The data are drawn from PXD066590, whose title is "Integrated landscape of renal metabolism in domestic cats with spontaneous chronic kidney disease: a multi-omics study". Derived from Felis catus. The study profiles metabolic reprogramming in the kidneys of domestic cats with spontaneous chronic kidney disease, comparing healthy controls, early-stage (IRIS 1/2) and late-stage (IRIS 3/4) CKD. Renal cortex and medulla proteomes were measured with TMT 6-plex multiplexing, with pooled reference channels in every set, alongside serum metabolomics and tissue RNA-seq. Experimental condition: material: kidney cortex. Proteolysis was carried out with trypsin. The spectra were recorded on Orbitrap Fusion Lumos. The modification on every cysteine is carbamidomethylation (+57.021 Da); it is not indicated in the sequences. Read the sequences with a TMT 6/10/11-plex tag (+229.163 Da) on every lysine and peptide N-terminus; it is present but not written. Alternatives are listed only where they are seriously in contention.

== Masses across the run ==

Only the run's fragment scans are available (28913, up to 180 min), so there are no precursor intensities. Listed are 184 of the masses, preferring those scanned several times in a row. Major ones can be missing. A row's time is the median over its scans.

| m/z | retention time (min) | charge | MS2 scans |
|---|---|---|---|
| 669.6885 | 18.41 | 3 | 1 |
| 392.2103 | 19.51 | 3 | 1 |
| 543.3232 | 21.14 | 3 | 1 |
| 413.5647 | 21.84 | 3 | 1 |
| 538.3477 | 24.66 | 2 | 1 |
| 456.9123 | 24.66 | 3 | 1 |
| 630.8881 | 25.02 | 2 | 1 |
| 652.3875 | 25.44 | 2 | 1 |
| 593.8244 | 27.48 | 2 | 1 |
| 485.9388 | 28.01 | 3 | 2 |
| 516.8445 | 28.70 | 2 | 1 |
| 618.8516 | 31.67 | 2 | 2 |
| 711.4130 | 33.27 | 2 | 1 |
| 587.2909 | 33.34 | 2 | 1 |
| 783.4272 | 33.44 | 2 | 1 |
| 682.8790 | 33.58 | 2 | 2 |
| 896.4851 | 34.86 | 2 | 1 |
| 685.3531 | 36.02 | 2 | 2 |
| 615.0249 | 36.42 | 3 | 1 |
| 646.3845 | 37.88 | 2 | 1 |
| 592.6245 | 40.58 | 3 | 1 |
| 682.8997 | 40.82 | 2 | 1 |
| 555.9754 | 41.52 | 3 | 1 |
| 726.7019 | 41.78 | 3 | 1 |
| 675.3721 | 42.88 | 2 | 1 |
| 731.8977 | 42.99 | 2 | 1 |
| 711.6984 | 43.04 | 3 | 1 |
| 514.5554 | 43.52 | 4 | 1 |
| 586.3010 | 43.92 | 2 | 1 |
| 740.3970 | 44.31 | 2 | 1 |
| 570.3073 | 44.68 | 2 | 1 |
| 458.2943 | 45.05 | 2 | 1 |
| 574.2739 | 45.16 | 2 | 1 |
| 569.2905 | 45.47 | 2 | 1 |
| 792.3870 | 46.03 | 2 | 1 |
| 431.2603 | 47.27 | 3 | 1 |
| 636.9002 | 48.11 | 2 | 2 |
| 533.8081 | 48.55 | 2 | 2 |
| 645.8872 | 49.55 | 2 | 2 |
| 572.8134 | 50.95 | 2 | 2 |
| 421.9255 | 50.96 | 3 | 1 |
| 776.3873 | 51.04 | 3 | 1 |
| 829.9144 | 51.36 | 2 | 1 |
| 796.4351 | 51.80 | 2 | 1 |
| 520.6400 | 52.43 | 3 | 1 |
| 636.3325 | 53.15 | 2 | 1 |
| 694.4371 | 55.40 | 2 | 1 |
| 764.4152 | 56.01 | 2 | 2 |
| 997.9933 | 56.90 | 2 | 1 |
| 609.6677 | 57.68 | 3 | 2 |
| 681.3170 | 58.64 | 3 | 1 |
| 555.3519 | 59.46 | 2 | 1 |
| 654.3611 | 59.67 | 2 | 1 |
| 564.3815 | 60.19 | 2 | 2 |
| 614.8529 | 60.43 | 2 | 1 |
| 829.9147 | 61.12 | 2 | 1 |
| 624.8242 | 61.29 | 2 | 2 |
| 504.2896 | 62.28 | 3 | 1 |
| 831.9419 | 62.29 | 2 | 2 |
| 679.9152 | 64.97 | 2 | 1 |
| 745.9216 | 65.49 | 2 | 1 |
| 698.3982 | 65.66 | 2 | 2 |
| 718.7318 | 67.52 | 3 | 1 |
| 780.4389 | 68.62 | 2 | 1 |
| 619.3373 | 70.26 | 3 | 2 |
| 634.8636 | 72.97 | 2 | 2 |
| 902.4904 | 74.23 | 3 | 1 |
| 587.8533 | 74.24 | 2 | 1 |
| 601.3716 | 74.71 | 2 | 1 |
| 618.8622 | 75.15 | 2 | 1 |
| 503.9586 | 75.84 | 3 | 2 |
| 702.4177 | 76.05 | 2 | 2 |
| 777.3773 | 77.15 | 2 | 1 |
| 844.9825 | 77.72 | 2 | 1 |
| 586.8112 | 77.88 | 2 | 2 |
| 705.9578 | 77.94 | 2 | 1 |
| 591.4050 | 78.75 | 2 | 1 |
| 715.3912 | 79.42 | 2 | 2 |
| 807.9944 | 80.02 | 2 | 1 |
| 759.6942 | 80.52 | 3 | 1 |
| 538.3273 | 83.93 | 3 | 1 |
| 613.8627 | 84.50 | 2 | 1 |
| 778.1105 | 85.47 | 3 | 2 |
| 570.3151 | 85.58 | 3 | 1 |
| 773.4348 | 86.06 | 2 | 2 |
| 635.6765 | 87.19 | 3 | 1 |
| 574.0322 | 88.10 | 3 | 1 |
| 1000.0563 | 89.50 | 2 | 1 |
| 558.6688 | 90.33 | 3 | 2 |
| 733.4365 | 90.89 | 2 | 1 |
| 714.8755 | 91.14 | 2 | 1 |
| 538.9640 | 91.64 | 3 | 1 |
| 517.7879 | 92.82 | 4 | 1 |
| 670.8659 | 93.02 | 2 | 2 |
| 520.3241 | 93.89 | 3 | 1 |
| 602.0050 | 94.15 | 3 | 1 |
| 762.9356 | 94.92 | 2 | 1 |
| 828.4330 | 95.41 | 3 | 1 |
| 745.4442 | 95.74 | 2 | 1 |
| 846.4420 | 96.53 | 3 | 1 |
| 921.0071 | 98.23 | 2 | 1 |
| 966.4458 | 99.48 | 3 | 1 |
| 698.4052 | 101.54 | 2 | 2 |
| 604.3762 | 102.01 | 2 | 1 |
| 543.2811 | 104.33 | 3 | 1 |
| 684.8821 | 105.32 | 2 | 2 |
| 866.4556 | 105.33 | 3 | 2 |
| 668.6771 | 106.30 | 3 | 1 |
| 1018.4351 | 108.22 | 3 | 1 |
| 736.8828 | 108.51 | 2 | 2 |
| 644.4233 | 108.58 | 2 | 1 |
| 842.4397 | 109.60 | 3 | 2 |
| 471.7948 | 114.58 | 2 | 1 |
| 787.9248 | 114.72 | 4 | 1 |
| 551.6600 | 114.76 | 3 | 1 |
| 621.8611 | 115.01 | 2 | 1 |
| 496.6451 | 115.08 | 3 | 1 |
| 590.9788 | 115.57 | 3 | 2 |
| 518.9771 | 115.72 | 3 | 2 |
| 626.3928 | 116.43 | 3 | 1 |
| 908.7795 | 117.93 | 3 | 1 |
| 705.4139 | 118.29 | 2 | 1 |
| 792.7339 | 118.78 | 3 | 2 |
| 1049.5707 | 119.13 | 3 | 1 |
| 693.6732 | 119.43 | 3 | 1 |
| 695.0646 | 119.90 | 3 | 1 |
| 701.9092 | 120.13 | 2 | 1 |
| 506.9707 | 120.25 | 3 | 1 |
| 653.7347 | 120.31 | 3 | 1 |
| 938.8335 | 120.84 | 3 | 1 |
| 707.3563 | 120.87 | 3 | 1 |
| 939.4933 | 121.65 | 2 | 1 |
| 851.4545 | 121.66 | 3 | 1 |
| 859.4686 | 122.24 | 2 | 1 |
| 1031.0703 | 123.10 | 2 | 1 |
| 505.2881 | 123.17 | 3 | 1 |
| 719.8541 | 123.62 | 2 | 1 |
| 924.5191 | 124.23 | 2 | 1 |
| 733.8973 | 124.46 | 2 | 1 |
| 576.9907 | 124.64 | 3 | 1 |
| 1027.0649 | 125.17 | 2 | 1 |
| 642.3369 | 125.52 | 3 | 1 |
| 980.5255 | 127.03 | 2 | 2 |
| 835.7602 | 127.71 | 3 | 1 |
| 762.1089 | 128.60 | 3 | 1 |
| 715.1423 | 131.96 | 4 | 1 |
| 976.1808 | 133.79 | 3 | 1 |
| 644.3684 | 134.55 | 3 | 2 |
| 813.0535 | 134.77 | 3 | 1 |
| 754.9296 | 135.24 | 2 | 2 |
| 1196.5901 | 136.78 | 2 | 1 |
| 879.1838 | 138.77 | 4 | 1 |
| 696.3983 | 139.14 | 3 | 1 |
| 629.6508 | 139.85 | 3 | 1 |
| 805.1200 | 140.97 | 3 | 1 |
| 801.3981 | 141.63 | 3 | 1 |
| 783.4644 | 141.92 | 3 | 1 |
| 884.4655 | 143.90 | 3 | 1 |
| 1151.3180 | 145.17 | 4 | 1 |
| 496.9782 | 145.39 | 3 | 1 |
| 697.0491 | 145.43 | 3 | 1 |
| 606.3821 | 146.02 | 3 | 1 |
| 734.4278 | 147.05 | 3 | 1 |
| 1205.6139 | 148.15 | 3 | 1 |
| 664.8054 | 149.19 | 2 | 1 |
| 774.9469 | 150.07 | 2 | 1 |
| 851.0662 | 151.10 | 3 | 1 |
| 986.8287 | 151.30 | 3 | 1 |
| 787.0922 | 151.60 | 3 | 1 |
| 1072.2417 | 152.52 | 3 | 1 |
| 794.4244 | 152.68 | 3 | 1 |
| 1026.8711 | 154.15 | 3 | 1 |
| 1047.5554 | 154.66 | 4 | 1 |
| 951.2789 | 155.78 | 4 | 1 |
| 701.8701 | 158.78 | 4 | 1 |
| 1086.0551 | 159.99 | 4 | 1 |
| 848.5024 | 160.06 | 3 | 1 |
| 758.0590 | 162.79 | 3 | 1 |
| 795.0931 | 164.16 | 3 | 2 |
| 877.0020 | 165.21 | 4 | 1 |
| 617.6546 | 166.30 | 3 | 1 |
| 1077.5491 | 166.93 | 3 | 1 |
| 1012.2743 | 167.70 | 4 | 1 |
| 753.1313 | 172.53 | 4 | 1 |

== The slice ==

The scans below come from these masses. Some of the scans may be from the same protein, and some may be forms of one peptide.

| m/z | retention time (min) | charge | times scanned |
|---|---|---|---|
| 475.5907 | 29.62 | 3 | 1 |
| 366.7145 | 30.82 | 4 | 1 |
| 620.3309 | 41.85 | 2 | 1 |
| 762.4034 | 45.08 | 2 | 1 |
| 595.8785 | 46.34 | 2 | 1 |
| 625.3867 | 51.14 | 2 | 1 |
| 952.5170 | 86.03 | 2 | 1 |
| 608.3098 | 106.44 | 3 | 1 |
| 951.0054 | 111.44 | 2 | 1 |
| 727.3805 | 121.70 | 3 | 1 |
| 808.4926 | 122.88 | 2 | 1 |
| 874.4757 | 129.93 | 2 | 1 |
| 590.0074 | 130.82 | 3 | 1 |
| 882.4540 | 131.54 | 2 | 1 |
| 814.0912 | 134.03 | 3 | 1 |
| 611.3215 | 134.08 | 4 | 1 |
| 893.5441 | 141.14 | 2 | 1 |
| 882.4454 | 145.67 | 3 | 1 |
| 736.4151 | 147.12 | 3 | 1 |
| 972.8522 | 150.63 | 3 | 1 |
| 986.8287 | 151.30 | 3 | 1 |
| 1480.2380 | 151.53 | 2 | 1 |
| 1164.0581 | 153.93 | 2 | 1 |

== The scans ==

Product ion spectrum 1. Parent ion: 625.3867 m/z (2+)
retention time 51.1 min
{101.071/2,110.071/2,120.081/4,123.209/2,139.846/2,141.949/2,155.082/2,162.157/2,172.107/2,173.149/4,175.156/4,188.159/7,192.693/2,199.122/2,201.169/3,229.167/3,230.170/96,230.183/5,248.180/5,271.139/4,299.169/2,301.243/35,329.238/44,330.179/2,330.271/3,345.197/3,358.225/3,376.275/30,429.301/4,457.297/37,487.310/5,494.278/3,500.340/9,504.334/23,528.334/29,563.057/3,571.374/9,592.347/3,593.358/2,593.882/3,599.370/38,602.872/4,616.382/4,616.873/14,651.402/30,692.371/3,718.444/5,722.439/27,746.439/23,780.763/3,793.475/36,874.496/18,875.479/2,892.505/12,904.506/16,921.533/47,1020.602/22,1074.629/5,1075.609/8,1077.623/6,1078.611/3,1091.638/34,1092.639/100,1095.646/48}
Peptide call: no reliable match

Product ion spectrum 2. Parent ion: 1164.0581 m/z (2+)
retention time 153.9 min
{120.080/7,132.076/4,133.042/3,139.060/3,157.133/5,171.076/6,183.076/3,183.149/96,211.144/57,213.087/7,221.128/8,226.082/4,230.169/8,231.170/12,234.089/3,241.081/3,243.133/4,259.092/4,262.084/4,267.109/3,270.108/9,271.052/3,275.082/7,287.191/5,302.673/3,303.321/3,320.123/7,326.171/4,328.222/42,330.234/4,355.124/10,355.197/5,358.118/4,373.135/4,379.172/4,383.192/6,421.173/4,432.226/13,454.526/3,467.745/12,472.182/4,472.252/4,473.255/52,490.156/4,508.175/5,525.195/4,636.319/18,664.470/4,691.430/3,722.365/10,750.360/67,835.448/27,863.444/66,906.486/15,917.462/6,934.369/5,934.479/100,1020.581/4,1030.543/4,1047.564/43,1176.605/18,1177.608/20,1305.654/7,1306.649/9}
Peptide call: GADYNLAIEENCTFGDPIV
Posterior probability: 99%
Protein: cathepsin X (CTSZ, A0ABI7WAH0)
Annotation:
ion	m/z
y2	231.170
y3	328.222
b1	287.191
b3	473.255
b4	636.319
b5	750.360
b6	863.444
b7	934.479
b8	1047.564
b9	1176.605
b10	1305.654
b7-NH3	917.462
b8-NH3	1030.543
a2	330.234
a5	722.365
a6	835.448
a7	906.486
internal-PI-CO	183.149
internal-PI	211.144
internal-DP	213.087
internal-CT-CO	234.089
internal-EE-H2O	241.081
internal-IE	243.133
internal-EE	259.092
internal-CT	262.084
internal-GDP	270.108
internal-NC	275.082
internal-FGD	320.123
internal-DPI	326.171
internal-EEN-H2O	355.124
internal-EEN	373.135
internal-GDPI	383.192
internal-TFGD	421.173
imm(F)	120.080
imm(C(cam))	133.042
tag ion	230.169
b9 iso1	1177.608
b10 iso1	1306.649

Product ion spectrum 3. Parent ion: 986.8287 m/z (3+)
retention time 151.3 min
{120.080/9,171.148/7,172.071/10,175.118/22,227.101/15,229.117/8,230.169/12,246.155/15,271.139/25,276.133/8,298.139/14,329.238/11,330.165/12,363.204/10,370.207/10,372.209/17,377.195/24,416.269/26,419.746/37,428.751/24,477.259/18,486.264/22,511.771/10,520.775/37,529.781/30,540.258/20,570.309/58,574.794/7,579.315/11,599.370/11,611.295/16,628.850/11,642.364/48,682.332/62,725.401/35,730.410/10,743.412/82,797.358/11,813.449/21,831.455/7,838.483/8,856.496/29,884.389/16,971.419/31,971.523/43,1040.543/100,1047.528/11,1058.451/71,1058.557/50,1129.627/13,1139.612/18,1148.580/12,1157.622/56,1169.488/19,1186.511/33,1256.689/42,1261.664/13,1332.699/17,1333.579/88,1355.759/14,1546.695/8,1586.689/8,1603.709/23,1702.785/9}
Peptide call: VSPETIDSVVVGNVFQSSSDAAYMAR
Posterior probability: 99%
Protein: Acetyl-CoA acyltransferase 2 (ACAA2, A0ABI7Y556)
Annotation:
ion	m/z
y1	175.118
y2	246.155
y3	377.195
y4	540.258
y5	611.295
y6	682.332
y7	797.358
y8	884.389
y9	971.419
y10	1058.451
y11	1186.511
y12	1333.579
y14	1546.695
y15	1603.709
y16	1702.785
b1	329.238
b2	416.269
b4	642.364
b5	743.412
b6	856.496
b7	971.523
b8	1058.557
b9	1157.622
b10	1256.689
b11	1355.759
y11-NH3	1169.488
y15-NH3	1586.689
b5-H2O	725.401
b6-H2O	838.483
b8-H2O	1040.543
b9-H2O	1139.612
a9	1129.627
internal-GN	172.071
internal-PE	227.101
internal-ID	229.117
internal-VGN	271.139
internal-FQ	276.133
internal-TID	330.165
internal-VVGN	370.207
imm(F)	120.080
tag ion	230.169

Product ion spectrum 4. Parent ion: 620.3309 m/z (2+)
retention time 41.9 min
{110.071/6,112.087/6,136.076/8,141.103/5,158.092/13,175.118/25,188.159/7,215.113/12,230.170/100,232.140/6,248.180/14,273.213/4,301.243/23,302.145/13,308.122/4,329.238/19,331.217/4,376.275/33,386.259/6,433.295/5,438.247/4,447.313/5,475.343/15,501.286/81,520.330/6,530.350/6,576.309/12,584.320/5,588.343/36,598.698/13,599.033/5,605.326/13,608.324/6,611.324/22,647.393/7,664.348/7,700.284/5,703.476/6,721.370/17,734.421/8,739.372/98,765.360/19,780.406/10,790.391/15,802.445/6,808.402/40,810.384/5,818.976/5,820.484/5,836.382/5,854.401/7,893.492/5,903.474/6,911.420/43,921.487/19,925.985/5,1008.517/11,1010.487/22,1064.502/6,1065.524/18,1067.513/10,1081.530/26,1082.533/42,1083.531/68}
Peptide call: VGDYGSLSGR
Posterior probability: 99%
Protein: cathepsin X (CTSZ, A0ABI7WAH0)
Annotation:
ion	m/z
y1	175.118
y2	232.140
y6	576.309
y7	739.372
y8	854.401
y9	911.420
b1	329.238
b2	386.259
b3	501.286
b4	664.348
b5	721.370
b6	808.402
b7	921.487
b8	1008.517
y1-NH3	158.092
y2-NH3	215.113
y3-NH3	302.145
y8-H2O	836.382
b6-H2O	790.391
b7-H2O	903.474
a1	301.243
a6	780.406
a7	893.492
prec-H2O^2+	611.324
internal-YGS	308.122
imm(R-NH3)	112.087
imm(Y)	136.076
tag ion	230.170

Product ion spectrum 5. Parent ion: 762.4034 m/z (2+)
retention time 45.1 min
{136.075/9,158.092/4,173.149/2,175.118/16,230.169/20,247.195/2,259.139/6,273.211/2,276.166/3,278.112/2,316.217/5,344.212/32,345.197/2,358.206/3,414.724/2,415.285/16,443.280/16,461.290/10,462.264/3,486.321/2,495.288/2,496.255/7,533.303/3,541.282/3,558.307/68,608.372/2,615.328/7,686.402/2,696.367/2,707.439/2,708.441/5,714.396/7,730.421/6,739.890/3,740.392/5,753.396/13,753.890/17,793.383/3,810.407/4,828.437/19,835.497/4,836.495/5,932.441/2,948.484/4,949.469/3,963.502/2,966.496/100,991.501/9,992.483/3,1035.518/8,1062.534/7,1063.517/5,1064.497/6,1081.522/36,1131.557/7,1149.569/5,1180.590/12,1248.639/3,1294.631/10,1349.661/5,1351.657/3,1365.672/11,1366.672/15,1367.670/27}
Peptide call: NVN(deam)GVNYASVTR
Posterior probability: 99%
Protein: cathepsin X (CTSZ, A0ABI7WAH0)
Annotation:
ion	m/z
y1	175.118
y2	276.166
y4	462.264
y5	533.303
y6	696.367
y7	810.407
y9	966.496
y10	1081.522
y11	1180.590
b1	344.212
b2	443.280
b3	558.307
b4	615.328
b5	714.396
b6	828.437
b7	991.501
b8	1062.534
b9	1149.569
b10	1248.639
y1-NH3	158.092
y2-NH3	259.139
y3-NH3	358.206
y7-NH3	793.383
y9-H2O	948.484
y9-NH3	949.469
y10-H2O	1063.517
y10-NH3	1064.497
b3-NH3	541.282
b9-H2O	1131.557
a1	316.217
a2	415.285
a5	686.402
a7	963.502
prec-H2O^2+	753.396
prec-NH3^2+	753.890
internal-NY	278.112
imm(Y)	136.075
tag ion	230.169

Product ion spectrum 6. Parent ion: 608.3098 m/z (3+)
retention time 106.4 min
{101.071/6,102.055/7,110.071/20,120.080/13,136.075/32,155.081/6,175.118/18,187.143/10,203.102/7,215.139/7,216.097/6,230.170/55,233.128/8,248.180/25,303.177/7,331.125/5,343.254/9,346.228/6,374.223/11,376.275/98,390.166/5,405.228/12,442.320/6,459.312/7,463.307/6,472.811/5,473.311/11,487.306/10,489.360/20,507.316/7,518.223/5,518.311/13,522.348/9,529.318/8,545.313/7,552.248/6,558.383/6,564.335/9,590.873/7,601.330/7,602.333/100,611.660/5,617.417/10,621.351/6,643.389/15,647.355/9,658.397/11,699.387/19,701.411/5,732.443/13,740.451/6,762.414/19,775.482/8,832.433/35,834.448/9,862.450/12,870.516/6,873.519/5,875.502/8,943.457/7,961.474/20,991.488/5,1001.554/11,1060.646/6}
Peptide call: GSLDPYEGQEIMVR
Posterior probability: 99%
Protein: Platelet-activating factor acetylhydrolase (PAFAH2, A0ABI8APY9)
Annotation:
ion	m/z
y1	175.118
y3	405.228
y4	518.311
y5	647.355
y7	832.433
y8	961.474
b2	374.223
b3	487.306
b4	602.333
b5	699.387
b6	862.450
b7	991.488
y8-H2O	943.457
a2	346.228
a3	459.312
internal-PYE	390.166
imm(Q)	101.071
imm(E)	102.055
imm(Y)	136.075
tag ion	230.170

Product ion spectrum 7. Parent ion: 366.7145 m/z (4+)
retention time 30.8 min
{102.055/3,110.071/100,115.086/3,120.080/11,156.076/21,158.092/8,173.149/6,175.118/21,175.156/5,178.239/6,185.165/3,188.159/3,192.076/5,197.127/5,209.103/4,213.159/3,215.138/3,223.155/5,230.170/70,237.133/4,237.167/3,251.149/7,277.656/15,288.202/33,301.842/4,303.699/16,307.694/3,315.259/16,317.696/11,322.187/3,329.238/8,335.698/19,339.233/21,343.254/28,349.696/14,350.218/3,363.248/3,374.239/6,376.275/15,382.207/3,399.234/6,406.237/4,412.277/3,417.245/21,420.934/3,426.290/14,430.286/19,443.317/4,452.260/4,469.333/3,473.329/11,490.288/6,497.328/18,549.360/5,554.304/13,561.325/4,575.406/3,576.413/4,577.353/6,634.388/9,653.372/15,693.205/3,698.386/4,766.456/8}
Peptide call: IM(ox)AHLVHELR
Posterior probability: 99%
Protein: Acetyl-CoA acyltransferase 2 (ACAA2, A0ABI7Y556)
Annotation:
ion	m/z
y1	175.118
y2	288.202
y3	417.245
y4	554.304
y4^2+	277.656
y5	653.372
y6	766.456
y7^2+	452.260
y7^3+	301.842
b1	343.254
b2	490.288
b3	561.325
b4	698.386
b4^2+	349.696
b5^2+	406.237
y1-NH3	158.092
y3-H2O	399.234
b2-CH4SO	426.290
b3-CH4SO	497.328
b4-CH4SO	634.388
a1	315.259
internal-LV-CO	185.165
internal-AH	209.103
internal-LV	213.159
internal-HL-CO	223.155
internal-VH	237.133
internal-HL	251.149
internal-AHL	322.187
internal-HLV	350.218
imm(E)	102.055
imm(H)	110.071
tag ion	230.170

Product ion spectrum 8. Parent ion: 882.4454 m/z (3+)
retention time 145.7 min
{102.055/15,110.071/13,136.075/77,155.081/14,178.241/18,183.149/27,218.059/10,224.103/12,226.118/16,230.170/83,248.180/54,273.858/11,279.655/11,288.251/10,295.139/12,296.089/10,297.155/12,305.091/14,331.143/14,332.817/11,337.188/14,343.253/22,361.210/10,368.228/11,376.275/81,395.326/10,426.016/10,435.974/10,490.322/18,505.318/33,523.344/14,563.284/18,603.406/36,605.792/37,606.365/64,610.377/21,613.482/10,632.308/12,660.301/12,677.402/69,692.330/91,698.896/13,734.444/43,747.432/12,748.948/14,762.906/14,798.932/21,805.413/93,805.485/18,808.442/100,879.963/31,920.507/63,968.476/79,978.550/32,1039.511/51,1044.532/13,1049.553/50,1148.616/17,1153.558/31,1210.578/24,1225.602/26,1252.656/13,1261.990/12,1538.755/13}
Peptide call: MMAEIYANGPISCGIMATEK
Posterior probability: 99%
Protein: cathepsin X (CTSZ, A0ABI7WAH0)
Annotation:
ion	m/z
y1	376.275
y2	505.318
y3	606.365
y4	677.402
y5	808.442
y7	978.550
y9	1225.602
b1	361.210
b3	563.284
b4	692.330
b5	805.413
b6	968.476
b7	1039.511
b8	1153.558
b9	1210.578
internal-GP	155.081
internal-CG	218.059
internal-SCG	305.091
internal-CGI	331.143
imm(E)	102.055
imm(Y)	136.075
tag ion	230.170

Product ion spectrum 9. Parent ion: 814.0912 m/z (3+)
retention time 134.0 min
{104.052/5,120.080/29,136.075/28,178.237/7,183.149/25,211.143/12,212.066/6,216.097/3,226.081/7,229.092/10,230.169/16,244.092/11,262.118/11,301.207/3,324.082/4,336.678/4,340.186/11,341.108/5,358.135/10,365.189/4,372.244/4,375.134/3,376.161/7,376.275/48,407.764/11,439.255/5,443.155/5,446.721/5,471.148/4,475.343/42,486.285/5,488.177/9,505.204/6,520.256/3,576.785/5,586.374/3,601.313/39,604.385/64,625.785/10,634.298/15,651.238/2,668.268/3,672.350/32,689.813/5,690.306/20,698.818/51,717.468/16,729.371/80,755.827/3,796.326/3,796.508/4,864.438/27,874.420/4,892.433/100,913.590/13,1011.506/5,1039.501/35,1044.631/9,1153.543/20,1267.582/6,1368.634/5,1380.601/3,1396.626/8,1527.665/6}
Peptide call: AANDAGYFNNEMVPIEVK
Posterior probability: 99%
Protein: Acetyl-CoA acyltransferase 2 (ACAA2, A0ABI7Y556)
Annotation:
ion	m/z
y1	376.275
y2	475.343
y3	604.385
y4	717.468
y5^2+	407.764
y6	913.590
y7	1044.631
b1	301.207
b2	372.244
b3	486.285
b4	601.313
b5	672.350
b6	729.371
b7	892.433
b8	1039.501
b9	1153.543
b10	1267.582
b11	1396.626
b12	1527.665
y3-H2O	586.374
y5-H2O	796.508
b7-H2O	874.420
a7	864.438
a8	1011.506
a11	1368.634
internal-PI-CO	183.149
internal-PI	211.143
internal-NE-CO	216.097
internal-NE-H2O	226.081
internal-NN	229.092
internal-NE	244.092
internal-FN	262.118
internal-PIE	340.186
internal-NNE	358.135
internal-NEM	375.134
internal-FNN	376.161
internal-VPIE	439.255
internal-FNNE	505.204
imm(M)	104.052
imm(F)	120.080
imm(Y)	136.075
tag ion	230.169

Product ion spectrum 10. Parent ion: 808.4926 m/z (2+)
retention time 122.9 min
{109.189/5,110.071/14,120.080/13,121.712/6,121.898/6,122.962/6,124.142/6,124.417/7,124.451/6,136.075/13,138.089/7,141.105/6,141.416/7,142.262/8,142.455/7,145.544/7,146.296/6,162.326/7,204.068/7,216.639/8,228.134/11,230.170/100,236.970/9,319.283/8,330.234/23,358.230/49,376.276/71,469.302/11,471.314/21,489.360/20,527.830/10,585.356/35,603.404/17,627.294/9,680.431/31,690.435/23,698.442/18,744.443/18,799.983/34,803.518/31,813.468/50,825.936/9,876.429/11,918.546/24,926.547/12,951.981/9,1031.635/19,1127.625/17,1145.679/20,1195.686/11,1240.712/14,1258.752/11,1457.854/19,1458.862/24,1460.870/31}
Peptide call: QLNIDISNIK
Posterior probability: 99%
Protein: glycerol kinase (GK, A0ABI7YSC8)
Annotation:
ion	m/z
y1	376.276
y2	489.360
y3	603.404
y4	690.435
y5	803.518
y6	918.546
y7	1031.635
y8	1145.679
y9	1258.752
b1	358.230
b2	471.314
b3	585.356
b4	698.442
b5	813.468
b6	926.547
b8	1127.625
b9	1240.712
b4-H2O	680.431
a1	330.234
prec-NH3^2+	799.983
internal-LN	228.134
tag ion	230.170

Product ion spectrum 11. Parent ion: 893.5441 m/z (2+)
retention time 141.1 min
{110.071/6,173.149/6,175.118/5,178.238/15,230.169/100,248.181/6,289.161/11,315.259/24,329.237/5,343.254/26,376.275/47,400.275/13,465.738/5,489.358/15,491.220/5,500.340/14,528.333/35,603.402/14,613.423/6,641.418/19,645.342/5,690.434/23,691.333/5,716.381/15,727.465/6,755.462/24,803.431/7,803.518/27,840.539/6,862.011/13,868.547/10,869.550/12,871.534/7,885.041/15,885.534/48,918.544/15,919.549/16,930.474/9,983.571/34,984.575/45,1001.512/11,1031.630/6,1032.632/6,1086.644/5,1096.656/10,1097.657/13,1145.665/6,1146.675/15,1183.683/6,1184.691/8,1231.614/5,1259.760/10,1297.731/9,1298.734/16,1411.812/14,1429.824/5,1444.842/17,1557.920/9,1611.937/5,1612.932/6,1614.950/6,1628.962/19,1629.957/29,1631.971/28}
Relative to scan 10, this peptide measures about 170.10 Da heavier. Shared peaks include that scan's y1, y2, y3, y4, y5, y6, y7 and y8. Moved by the same mass: scan 10's b1 to 528.333 (b3 here), b2 to 641.418 (b4 here), b3 to 755.462 (b5 here), b4 to 868.547 (b6 here), b5 to 983.571 (b7 here).
Peptide call: LGQLNIDISNIK
Posterior probability: 99%
Protein: glycerol kinase (GK, A0ABI7YSC8)
Annotation:
ion	m/z
y1	376.275
y2	489.358
y3	603.402
y4	690.434
y5	803.518
y6	918.544
y7	1031.630
y8	1145.665
b1	343.254
b2	400.275
b3	528.333
b4	641.418
b5	755.462
b6	868.547
b7	983.571
b8	1096.656
b9	1183.683
b10	1297.731
a1	315.259
a3	500.340
a4	613.423
a5	727.465
tag ion	230.169
y6 iso1	919.549
y7 iso1	1032.632
b9 iso1	1184.691

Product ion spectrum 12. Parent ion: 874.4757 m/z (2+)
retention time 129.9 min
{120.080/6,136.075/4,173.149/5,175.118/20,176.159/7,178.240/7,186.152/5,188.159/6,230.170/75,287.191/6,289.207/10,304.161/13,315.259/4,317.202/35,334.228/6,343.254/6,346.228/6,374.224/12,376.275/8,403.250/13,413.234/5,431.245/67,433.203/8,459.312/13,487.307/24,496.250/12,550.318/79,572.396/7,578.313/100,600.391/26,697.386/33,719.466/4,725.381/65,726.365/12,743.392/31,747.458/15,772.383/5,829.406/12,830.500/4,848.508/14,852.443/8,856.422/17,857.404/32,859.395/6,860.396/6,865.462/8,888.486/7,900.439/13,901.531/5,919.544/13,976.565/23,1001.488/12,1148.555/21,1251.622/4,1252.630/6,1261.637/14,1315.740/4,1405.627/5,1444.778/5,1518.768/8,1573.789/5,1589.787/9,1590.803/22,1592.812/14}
Peptide call: GSLLFTAGPLEEER
Posterior probability: 99%
Protein: Biliverdin reductase (GLRX3, A0ABI7XIW9)
Annotation:
ion	m/z
y1	175.118
y2	304.161
y3	433.203
y6	772.383
y7	829.406
y8	900.439
y9	1001.488
y10	1148.555
y11	1261.637
b1	287.191
b2	374.224
b3	487.307
b4	600.391
b5	747.458
b6	848.508
b7	919.544
b8	976.565
b11	1315.740
b12	1444.778
b6-H2O	830.500
b7-H2O	901.531
a2	346.228
a3	459.312
a4	572.396
a5	719.466
prec-H2O^2+	865.462
imm(F)	120.080
tag ion	230.170

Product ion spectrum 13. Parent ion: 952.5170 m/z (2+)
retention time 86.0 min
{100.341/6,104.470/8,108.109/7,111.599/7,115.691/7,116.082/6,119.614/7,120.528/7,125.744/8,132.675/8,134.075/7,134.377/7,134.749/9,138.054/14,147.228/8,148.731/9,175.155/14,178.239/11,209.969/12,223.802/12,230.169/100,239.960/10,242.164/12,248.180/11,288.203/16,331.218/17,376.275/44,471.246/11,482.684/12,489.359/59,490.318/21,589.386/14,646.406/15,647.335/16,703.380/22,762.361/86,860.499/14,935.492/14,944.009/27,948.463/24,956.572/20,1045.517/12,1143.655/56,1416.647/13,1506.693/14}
Peptide call: SGSLENMPNVGVNK
Posterior probability: 99%
Protein: Biliverdin reductase (GLRX3, A0ABI7XIW9)
Annotation:
ion	m/z
y1	376.275
y2	490.318
y3	589.386
y4	646.406
y7	956.572
b5	703.380
b7	948.463
b8	1045.517
prec-NH3^2+	944.009
tag ion	230.169

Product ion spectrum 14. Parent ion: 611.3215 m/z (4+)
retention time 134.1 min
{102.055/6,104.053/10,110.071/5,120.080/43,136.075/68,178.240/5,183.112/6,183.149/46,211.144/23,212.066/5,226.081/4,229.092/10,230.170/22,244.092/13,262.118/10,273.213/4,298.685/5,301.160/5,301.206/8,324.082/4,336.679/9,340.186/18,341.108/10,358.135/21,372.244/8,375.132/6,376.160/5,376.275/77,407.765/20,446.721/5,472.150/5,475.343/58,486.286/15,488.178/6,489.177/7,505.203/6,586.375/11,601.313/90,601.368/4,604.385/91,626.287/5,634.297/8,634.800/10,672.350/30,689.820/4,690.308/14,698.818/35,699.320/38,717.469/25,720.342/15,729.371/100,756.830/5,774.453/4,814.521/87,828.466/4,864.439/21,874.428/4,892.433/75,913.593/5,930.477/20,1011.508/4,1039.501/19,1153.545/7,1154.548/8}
Peptide call: AANDAGYFNNEMVPIEVK isolated at M+2
Posterior probability: 99%
Protein: Acetyl-CoA acyltransferase 2 (ACAA2, A0ABI7Y556)
Annotation:
ion	m/z
y1	376.275
y2	475.343
y3	604.385
y4	717.469
y5	814.521
y5^2+	407.765
y6	913.593
b1	301.206
b2	372.244
b3	486.286
b4	601.313
b5	672.350
b6	729.371
b7	892.433
b8	1039.501
b9	1153.545
y3-H2O	586.375
b7-H2O	874.428
a1	273.213
a7	864.439
a8	1011.508
internal-PI-CO	183.149
internal-PI	211.144
internal-NE-H2O	226.081
internal-NN	229.092
internal-NE	244.092
internal-FN	262.118
internal-PIE	340.186
internal-NNE	358.135
internal-NEM	375.132
internal-FNN	376.160
internal-NNEM	489.177
internal-FNNE	505.203
imm(E)	102.055
imm(M)	104.053
imm(F)	120.080
imm(Y)	136.075
tag ion	230.170
b9 iso1	1154.548

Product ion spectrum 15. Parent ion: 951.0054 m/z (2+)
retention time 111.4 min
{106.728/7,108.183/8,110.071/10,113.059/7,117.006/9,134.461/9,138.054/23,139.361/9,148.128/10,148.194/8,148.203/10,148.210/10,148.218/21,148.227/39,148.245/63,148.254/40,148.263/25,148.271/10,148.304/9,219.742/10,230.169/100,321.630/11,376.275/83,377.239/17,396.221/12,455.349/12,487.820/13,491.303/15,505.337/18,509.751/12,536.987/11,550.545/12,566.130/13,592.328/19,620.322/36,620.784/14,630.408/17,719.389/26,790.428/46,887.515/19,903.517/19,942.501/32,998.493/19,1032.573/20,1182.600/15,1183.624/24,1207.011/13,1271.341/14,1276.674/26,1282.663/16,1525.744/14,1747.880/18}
Peptide call: FNEVAIQYSEDK
Posterior probability: 99%
Protein: Peptidyl-prolyl cis-trans isomerase (A0ABI7Y8S3)
Annotation:
ion	m/z
y1	376.275
y2	491.303
y6	998.493
y8	1182.600
b1	377.239
b3	620.322
b4	719.389
b5	790.428
b6	903.517
b11	1525.744
a3	592.328
prec-NH3^2+	942.501
tag ion	230.169

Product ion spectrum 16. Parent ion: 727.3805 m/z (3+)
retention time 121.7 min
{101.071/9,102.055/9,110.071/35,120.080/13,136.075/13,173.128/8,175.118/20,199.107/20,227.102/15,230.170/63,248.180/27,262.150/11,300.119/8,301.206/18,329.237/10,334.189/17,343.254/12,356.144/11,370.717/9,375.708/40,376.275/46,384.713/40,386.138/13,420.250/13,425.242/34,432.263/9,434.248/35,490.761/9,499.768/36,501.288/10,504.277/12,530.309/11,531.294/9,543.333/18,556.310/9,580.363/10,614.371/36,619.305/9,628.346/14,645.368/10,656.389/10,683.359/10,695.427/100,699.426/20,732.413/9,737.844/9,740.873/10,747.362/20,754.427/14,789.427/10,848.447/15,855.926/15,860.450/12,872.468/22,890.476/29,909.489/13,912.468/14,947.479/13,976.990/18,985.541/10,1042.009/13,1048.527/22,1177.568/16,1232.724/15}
Peptide call: LSSSQGTIETSLQDIESR
Posterior probability: 99%
Protein: Protein kinase domain-containing protein (TBK1, A0ABI7XTK8)
Annotation:
ion	m/z
y1	175.118
y2	262.150
y4	504.277
y5	619.305
y6	747.362
y7	860.450
y8	947.479
y9	1048.527
y10	1177.568
b1	343.254
b5	732.413
b6	789.427
b7	890.476
b7-H2O	872.468
b8-H2O	985.541
imm(Q)	101.071
imm(E)	102.055
tag ion	230.170

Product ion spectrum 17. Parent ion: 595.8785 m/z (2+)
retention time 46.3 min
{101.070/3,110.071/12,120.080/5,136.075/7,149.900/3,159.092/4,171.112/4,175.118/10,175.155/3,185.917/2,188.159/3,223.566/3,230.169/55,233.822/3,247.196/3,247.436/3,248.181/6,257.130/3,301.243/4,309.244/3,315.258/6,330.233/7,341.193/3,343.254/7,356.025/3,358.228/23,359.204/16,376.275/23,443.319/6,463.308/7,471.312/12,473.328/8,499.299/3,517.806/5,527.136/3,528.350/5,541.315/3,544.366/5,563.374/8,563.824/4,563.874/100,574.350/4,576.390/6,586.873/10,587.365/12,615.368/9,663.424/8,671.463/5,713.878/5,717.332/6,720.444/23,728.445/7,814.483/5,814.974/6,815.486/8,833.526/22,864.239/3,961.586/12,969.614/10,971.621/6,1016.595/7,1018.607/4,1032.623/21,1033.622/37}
Peptide call: QLGSLSK
Posterior probability: 99%
Protein: Wiskott-Aldrich syndrome protein family member (WASF2, A0ABI8ANI2)
Annotation:
ion	m/z
y1	376.275
y2	463.308
y3	576.390
y4	663.424
y5	720.444
y6	833.526
b1	358.228
b2	471.312
b4	615.368
b5	728.445
b6	815.486
a1	330.233
a2	443.319
prec-H2O^2+	586.873
prec-NH3^2+	587.365
imm(Q)	101.070
tag ion	230.169

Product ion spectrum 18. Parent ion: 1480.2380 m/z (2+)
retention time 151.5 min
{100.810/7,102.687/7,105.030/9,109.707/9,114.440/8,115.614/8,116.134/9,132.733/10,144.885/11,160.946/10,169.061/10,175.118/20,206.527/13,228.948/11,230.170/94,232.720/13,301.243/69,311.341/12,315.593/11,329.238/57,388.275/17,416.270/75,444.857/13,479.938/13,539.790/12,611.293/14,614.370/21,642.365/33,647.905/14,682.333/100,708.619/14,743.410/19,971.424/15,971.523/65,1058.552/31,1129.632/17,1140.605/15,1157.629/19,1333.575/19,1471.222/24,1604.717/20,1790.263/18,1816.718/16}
Peptide call: VSPETIDSVVVGNVFQSSSDAAYMAR isolated at M+1
Posterior probability: 85%
Protein: Acetyl-CoA acyltransferase 2 (ACAA2, A0ABI7Y556)
Annotation:
ion	m/z
y1	175.118
y5	611.293
y6	682.333
y9	971.424
y12	1333.575
b1	329.238
b2	416.270
b4	642.365
b5	743.410
b7	971.523
b8	1058.552
b9	1157.629
a1	301.243
a2	388.275
a4	614.370
a9	1129.632
prec-NH3^2+	1471.222
tag ion	230.170

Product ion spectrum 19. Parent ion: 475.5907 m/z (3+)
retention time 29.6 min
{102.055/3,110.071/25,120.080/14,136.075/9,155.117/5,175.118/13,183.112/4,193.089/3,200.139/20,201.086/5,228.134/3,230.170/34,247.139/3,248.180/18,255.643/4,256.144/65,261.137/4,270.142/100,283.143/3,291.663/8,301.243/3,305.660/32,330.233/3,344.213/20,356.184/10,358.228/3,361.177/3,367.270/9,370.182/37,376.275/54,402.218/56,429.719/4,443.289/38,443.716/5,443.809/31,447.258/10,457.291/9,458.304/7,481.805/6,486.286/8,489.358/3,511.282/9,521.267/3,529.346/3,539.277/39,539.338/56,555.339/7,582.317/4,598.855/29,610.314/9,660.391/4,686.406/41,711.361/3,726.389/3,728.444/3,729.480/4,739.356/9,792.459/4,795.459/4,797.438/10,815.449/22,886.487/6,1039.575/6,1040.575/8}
Peptide call: GDHAEFYK
Posterior probability: 99%
Protein: Membrane insertase YidC/Oxa/ALB C-terminal domain-containing protein (OXA1L, A0ABI7XJ16)
Annotation:
ion	m/z
y1	376.275
y2	539.338
y3	686.406
y4	815.449
y5	886.487
b2	402.218
b3	539.277
b3^2+	270.142
b4	610.314
b4^2+	305.660
b5	739.356
b5^2+	370.182
b6^2+	443.716
y4-H2O	797.438
b3-H2O	521.267
b3-H2O^2+	261.137
b5-H2O^2+	361.177
a3	511.282
a4	582.317
a5	711.361
internal-AE	201.086
imm(E)	102.055
imm(H)	110.071
imm(F)	120.080
imm(Y)	136.075
tag ion	230.170

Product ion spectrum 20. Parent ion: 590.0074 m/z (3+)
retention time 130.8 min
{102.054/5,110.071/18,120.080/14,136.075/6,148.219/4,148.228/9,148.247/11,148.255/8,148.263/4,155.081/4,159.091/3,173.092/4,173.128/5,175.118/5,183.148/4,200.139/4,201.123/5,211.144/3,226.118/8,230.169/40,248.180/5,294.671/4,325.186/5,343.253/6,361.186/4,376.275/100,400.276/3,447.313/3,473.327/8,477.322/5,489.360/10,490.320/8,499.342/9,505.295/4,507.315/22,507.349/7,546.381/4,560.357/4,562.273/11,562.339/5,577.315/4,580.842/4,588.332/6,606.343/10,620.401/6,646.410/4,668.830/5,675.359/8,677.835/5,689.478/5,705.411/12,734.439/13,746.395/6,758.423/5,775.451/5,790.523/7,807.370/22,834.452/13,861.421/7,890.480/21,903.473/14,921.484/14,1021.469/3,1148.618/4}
Peptide call: FQTVESINLMK
Posterior probability: 99%
Protein: Platelet-activating factor acetylhydrolase (PAFAH2, A0ABI8APY9)
Annotation:
ion	m/z
y1	376.275
y2	507.315
y3	620.401
y4	734.439
b2	505.295
b3	606.343
b4	705.411
b5	834.452
b6	921.484
b8	1148.618
b3-H2O	588.332
b6-H2O	903.473
imm(E)	102.054
imm(F)	120.080
tag ion	230.169

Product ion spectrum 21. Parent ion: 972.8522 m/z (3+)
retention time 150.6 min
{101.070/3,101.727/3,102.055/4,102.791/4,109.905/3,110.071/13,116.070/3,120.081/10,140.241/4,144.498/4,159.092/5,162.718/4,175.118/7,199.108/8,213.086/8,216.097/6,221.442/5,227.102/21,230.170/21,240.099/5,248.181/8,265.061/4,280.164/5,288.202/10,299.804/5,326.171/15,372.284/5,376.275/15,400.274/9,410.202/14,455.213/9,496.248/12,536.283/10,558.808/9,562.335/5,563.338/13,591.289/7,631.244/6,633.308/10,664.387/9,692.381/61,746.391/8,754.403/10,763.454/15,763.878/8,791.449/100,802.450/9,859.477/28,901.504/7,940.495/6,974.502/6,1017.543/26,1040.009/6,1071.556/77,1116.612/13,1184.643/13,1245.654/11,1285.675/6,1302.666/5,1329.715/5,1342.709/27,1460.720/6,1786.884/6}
Peptide call: GLYEVPEVETNLGTIPDLLHSAYR isolated at M+1
Posterior probability: 99%
Protein: RAB3 GTPase activating non-catalytic protein subunit 2 (RAB3GAP2, A0ABI7W399)
Annotation:
ion	m/z
y1	175.118
y4	496.248
y5	633.308
y6	746.391
y7	859.477
y8	974.502
y9	1071.556
y9^2+	536.283
y10	1184.643
y12	1342.709
b2	400.274
b3	563.338
b4	692.381
b5	791.449
b7	1017.543
b8	1116.612
b9	1245.654
a2	372.284
a4	664.387
a5	763.454
internal-PE-CO	199.108
internal-PD	213.086
internal-TN	216.097
internal-PE	227.102
internal-EVP	326.171
internal-EVPE	455.213
imm(E)	102.055
imm(H)	110.071
tag ion	230.170

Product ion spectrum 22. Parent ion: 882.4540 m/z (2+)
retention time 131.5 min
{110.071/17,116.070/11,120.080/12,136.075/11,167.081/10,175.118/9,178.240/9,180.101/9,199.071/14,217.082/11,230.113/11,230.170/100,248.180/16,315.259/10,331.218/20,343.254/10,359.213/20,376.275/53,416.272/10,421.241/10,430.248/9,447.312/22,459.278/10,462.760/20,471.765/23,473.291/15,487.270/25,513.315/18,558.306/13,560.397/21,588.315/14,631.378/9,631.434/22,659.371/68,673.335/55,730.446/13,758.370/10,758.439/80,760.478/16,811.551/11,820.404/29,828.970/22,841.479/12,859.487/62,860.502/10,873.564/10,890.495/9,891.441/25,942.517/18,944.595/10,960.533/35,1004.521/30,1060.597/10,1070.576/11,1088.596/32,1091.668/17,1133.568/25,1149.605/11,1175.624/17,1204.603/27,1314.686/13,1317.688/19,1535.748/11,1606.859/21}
Peptide call: SVGWVTTQSSESGIP
Posterior probability: 99%
Protein: a variant or close relative of glycerol kinase (GK, A0ABI7YSC8)
Annotation:
ion	m/z
y1	116.070
b2	416.272
b3	473.291
b4	659.371
b5	758.439
b6	859.487
b7	960.533
b8	1088.596
b9	1175.624
b13	1535.748
b6-H2O	841.479
b7-H2O	942.517
b8-H2O	1070.576
a4	631.378
a5	730.446
a8	1060.597
tag ion	230.170

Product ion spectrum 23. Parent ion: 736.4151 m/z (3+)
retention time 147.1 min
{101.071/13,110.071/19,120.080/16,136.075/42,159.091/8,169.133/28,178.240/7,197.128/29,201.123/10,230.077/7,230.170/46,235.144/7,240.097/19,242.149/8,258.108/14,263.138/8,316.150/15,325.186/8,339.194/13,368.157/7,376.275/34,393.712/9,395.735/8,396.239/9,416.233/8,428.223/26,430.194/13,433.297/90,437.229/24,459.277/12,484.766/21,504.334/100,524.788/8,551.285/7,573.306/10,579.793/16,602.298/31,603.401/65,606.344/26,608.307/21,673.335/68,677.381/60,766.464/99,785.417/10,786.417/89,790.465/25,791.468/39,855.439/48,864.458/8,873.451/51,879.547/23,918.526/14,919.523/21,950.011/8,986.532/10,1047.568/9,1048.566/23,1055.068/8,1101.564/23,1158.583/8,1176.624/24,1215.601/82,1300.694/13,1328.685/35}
Peptide call: GEADALSLDGGLIYVAGK
Posterior probability: 99%
Protein: Lactotransferrin (LTF, A0ABI7ZHK1)
Annotation:
ion	m/z
y1	376.275
y2	433.297
y3	504.334
y4	603.401
y5	766.464
y6	879.547
b2	416.233
b4	602.298
b5	673.335
b6	786.417
b7	873.451
b8	986.532
b9	1101.564
b10	1158.583
b11	1215.601
b12	1328.685
b7-H2O	855.439
a3	459.277
a12	1300.694
internal-LS	201.123
internal-DGG	230.077
internal-YV-CO	235.144
internal-ADA	258.108
internal-YV	263.138
internal-SLD	316.150
imm(Y)	136.075
tag ion	230.170

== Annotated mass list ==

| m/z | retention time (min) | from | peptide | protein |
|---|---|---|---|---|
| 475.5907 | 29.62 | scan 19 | GDHAEFYK | OXA1L |
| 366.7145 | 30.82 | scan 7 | IM(ox)AHLVHELR | ACAA2 |
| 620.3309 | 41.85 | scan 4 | VGDYGSLSGR | CTSZ |
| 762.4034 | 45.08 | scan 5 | NVN(deam)GVNYASVTR | CTSZ |
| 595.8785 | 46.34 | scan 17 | QLGSLSK | WASF2 |
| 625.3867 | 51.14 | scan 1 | unknown | - |
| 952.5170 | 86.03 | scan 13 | SGSLENMPNVGVNK | GLRX3 |
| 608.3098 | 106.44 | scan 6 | GSLDPYEGQEIMVR | PAFAH2 |
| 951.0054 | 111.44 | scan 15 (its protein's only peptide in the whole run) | FNEVAIQYSEDK | Peptidyl-prolyl cis-trans isomerase (A0ABI7Y8S3) (rests on one peptide) |
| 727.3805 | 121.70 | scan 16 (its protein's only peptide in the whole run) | LSSSQGTIETSLQDIESR | TBK1 (rests on one peptide) |
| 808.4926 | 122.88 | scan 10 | QLNIDISNIK | glycerol kinase (A0ABI7YSC8) |
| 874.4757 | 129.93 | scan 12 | GSLLFTAGPLEEER | GLRX3 |
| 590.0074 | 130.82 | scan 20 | FQTVESINLMK | PAFAH2 |
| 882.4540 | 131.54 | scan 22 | SVGWVTTQSSESGIP | a variant or close relative of glycerol kinase (A0ABI7YSC8) |
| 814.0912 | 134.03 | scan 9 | AANDAGYFNNEMVPIEVK | ACAA2 |
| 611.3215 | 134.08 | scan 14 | AANDAGYFNNEMVPIEVK isolated at M+2 | ACAA2 |
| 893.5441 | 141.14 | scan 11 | LGQLNIDISNIK | glycerol kinase (A0ABI7YSC8) |
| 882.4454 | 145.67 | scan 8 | MMAEIYANGPISCGIMATEK | CTSZ |
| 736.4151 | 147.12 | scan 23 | GEADALSLDGGLIYVAGK | LTF |
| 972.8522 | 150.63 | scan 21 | GLYEVPEVETNLGTIPDLLHSAYR isolated at M+1 | RAB3GAP2 |
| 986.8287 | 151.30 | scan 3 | VSPETIDSVVVGNVFQSSSDAAYMAR | ACAA2 |
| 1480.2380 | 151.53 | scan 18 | VSPETIDSVVVGNVFQSSSDAAYMAR isolated at M+1 | ACAA2 |
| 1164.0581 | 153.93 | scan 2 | GADYNLAIEENCTFGDPIV | CTSZ |

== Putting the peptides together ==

- Scans 2, 4, 5 and 8: 4 peptides of cathepsin X (CTSZ, A0ABI7WAH0). These scans cover residues 125-136, 245-254, 257-276 and 340-358 of its 358 residues.
- Scans 3, 7, 9, 14 and 18: 3 peptides of Acetyl-CoA acyltransferase 2 (ACAA2, A0ABI7Y556). These scans cover residues 46-71, 192-209 and 361-370 of its 397 residues.
- Scans 6 and 20: 2 peptides of Platelet-activating factor acetylhydrolase (PAFAH2, A0ABI8APY9). These scans cover residues 322-332 and 375-388 of its 429 residues.
- Scans 10, 11 and 22: 3 peptides of glycerol kinase (GK, A0ABI7YSC8) or of its close relatives.
- Scans 12 and 13: 2 peptides of Biliverdin reductase (GLRX3, A0ABI7XIW9). These scans cover residues 148-161 and 235-248 of its 303 residues.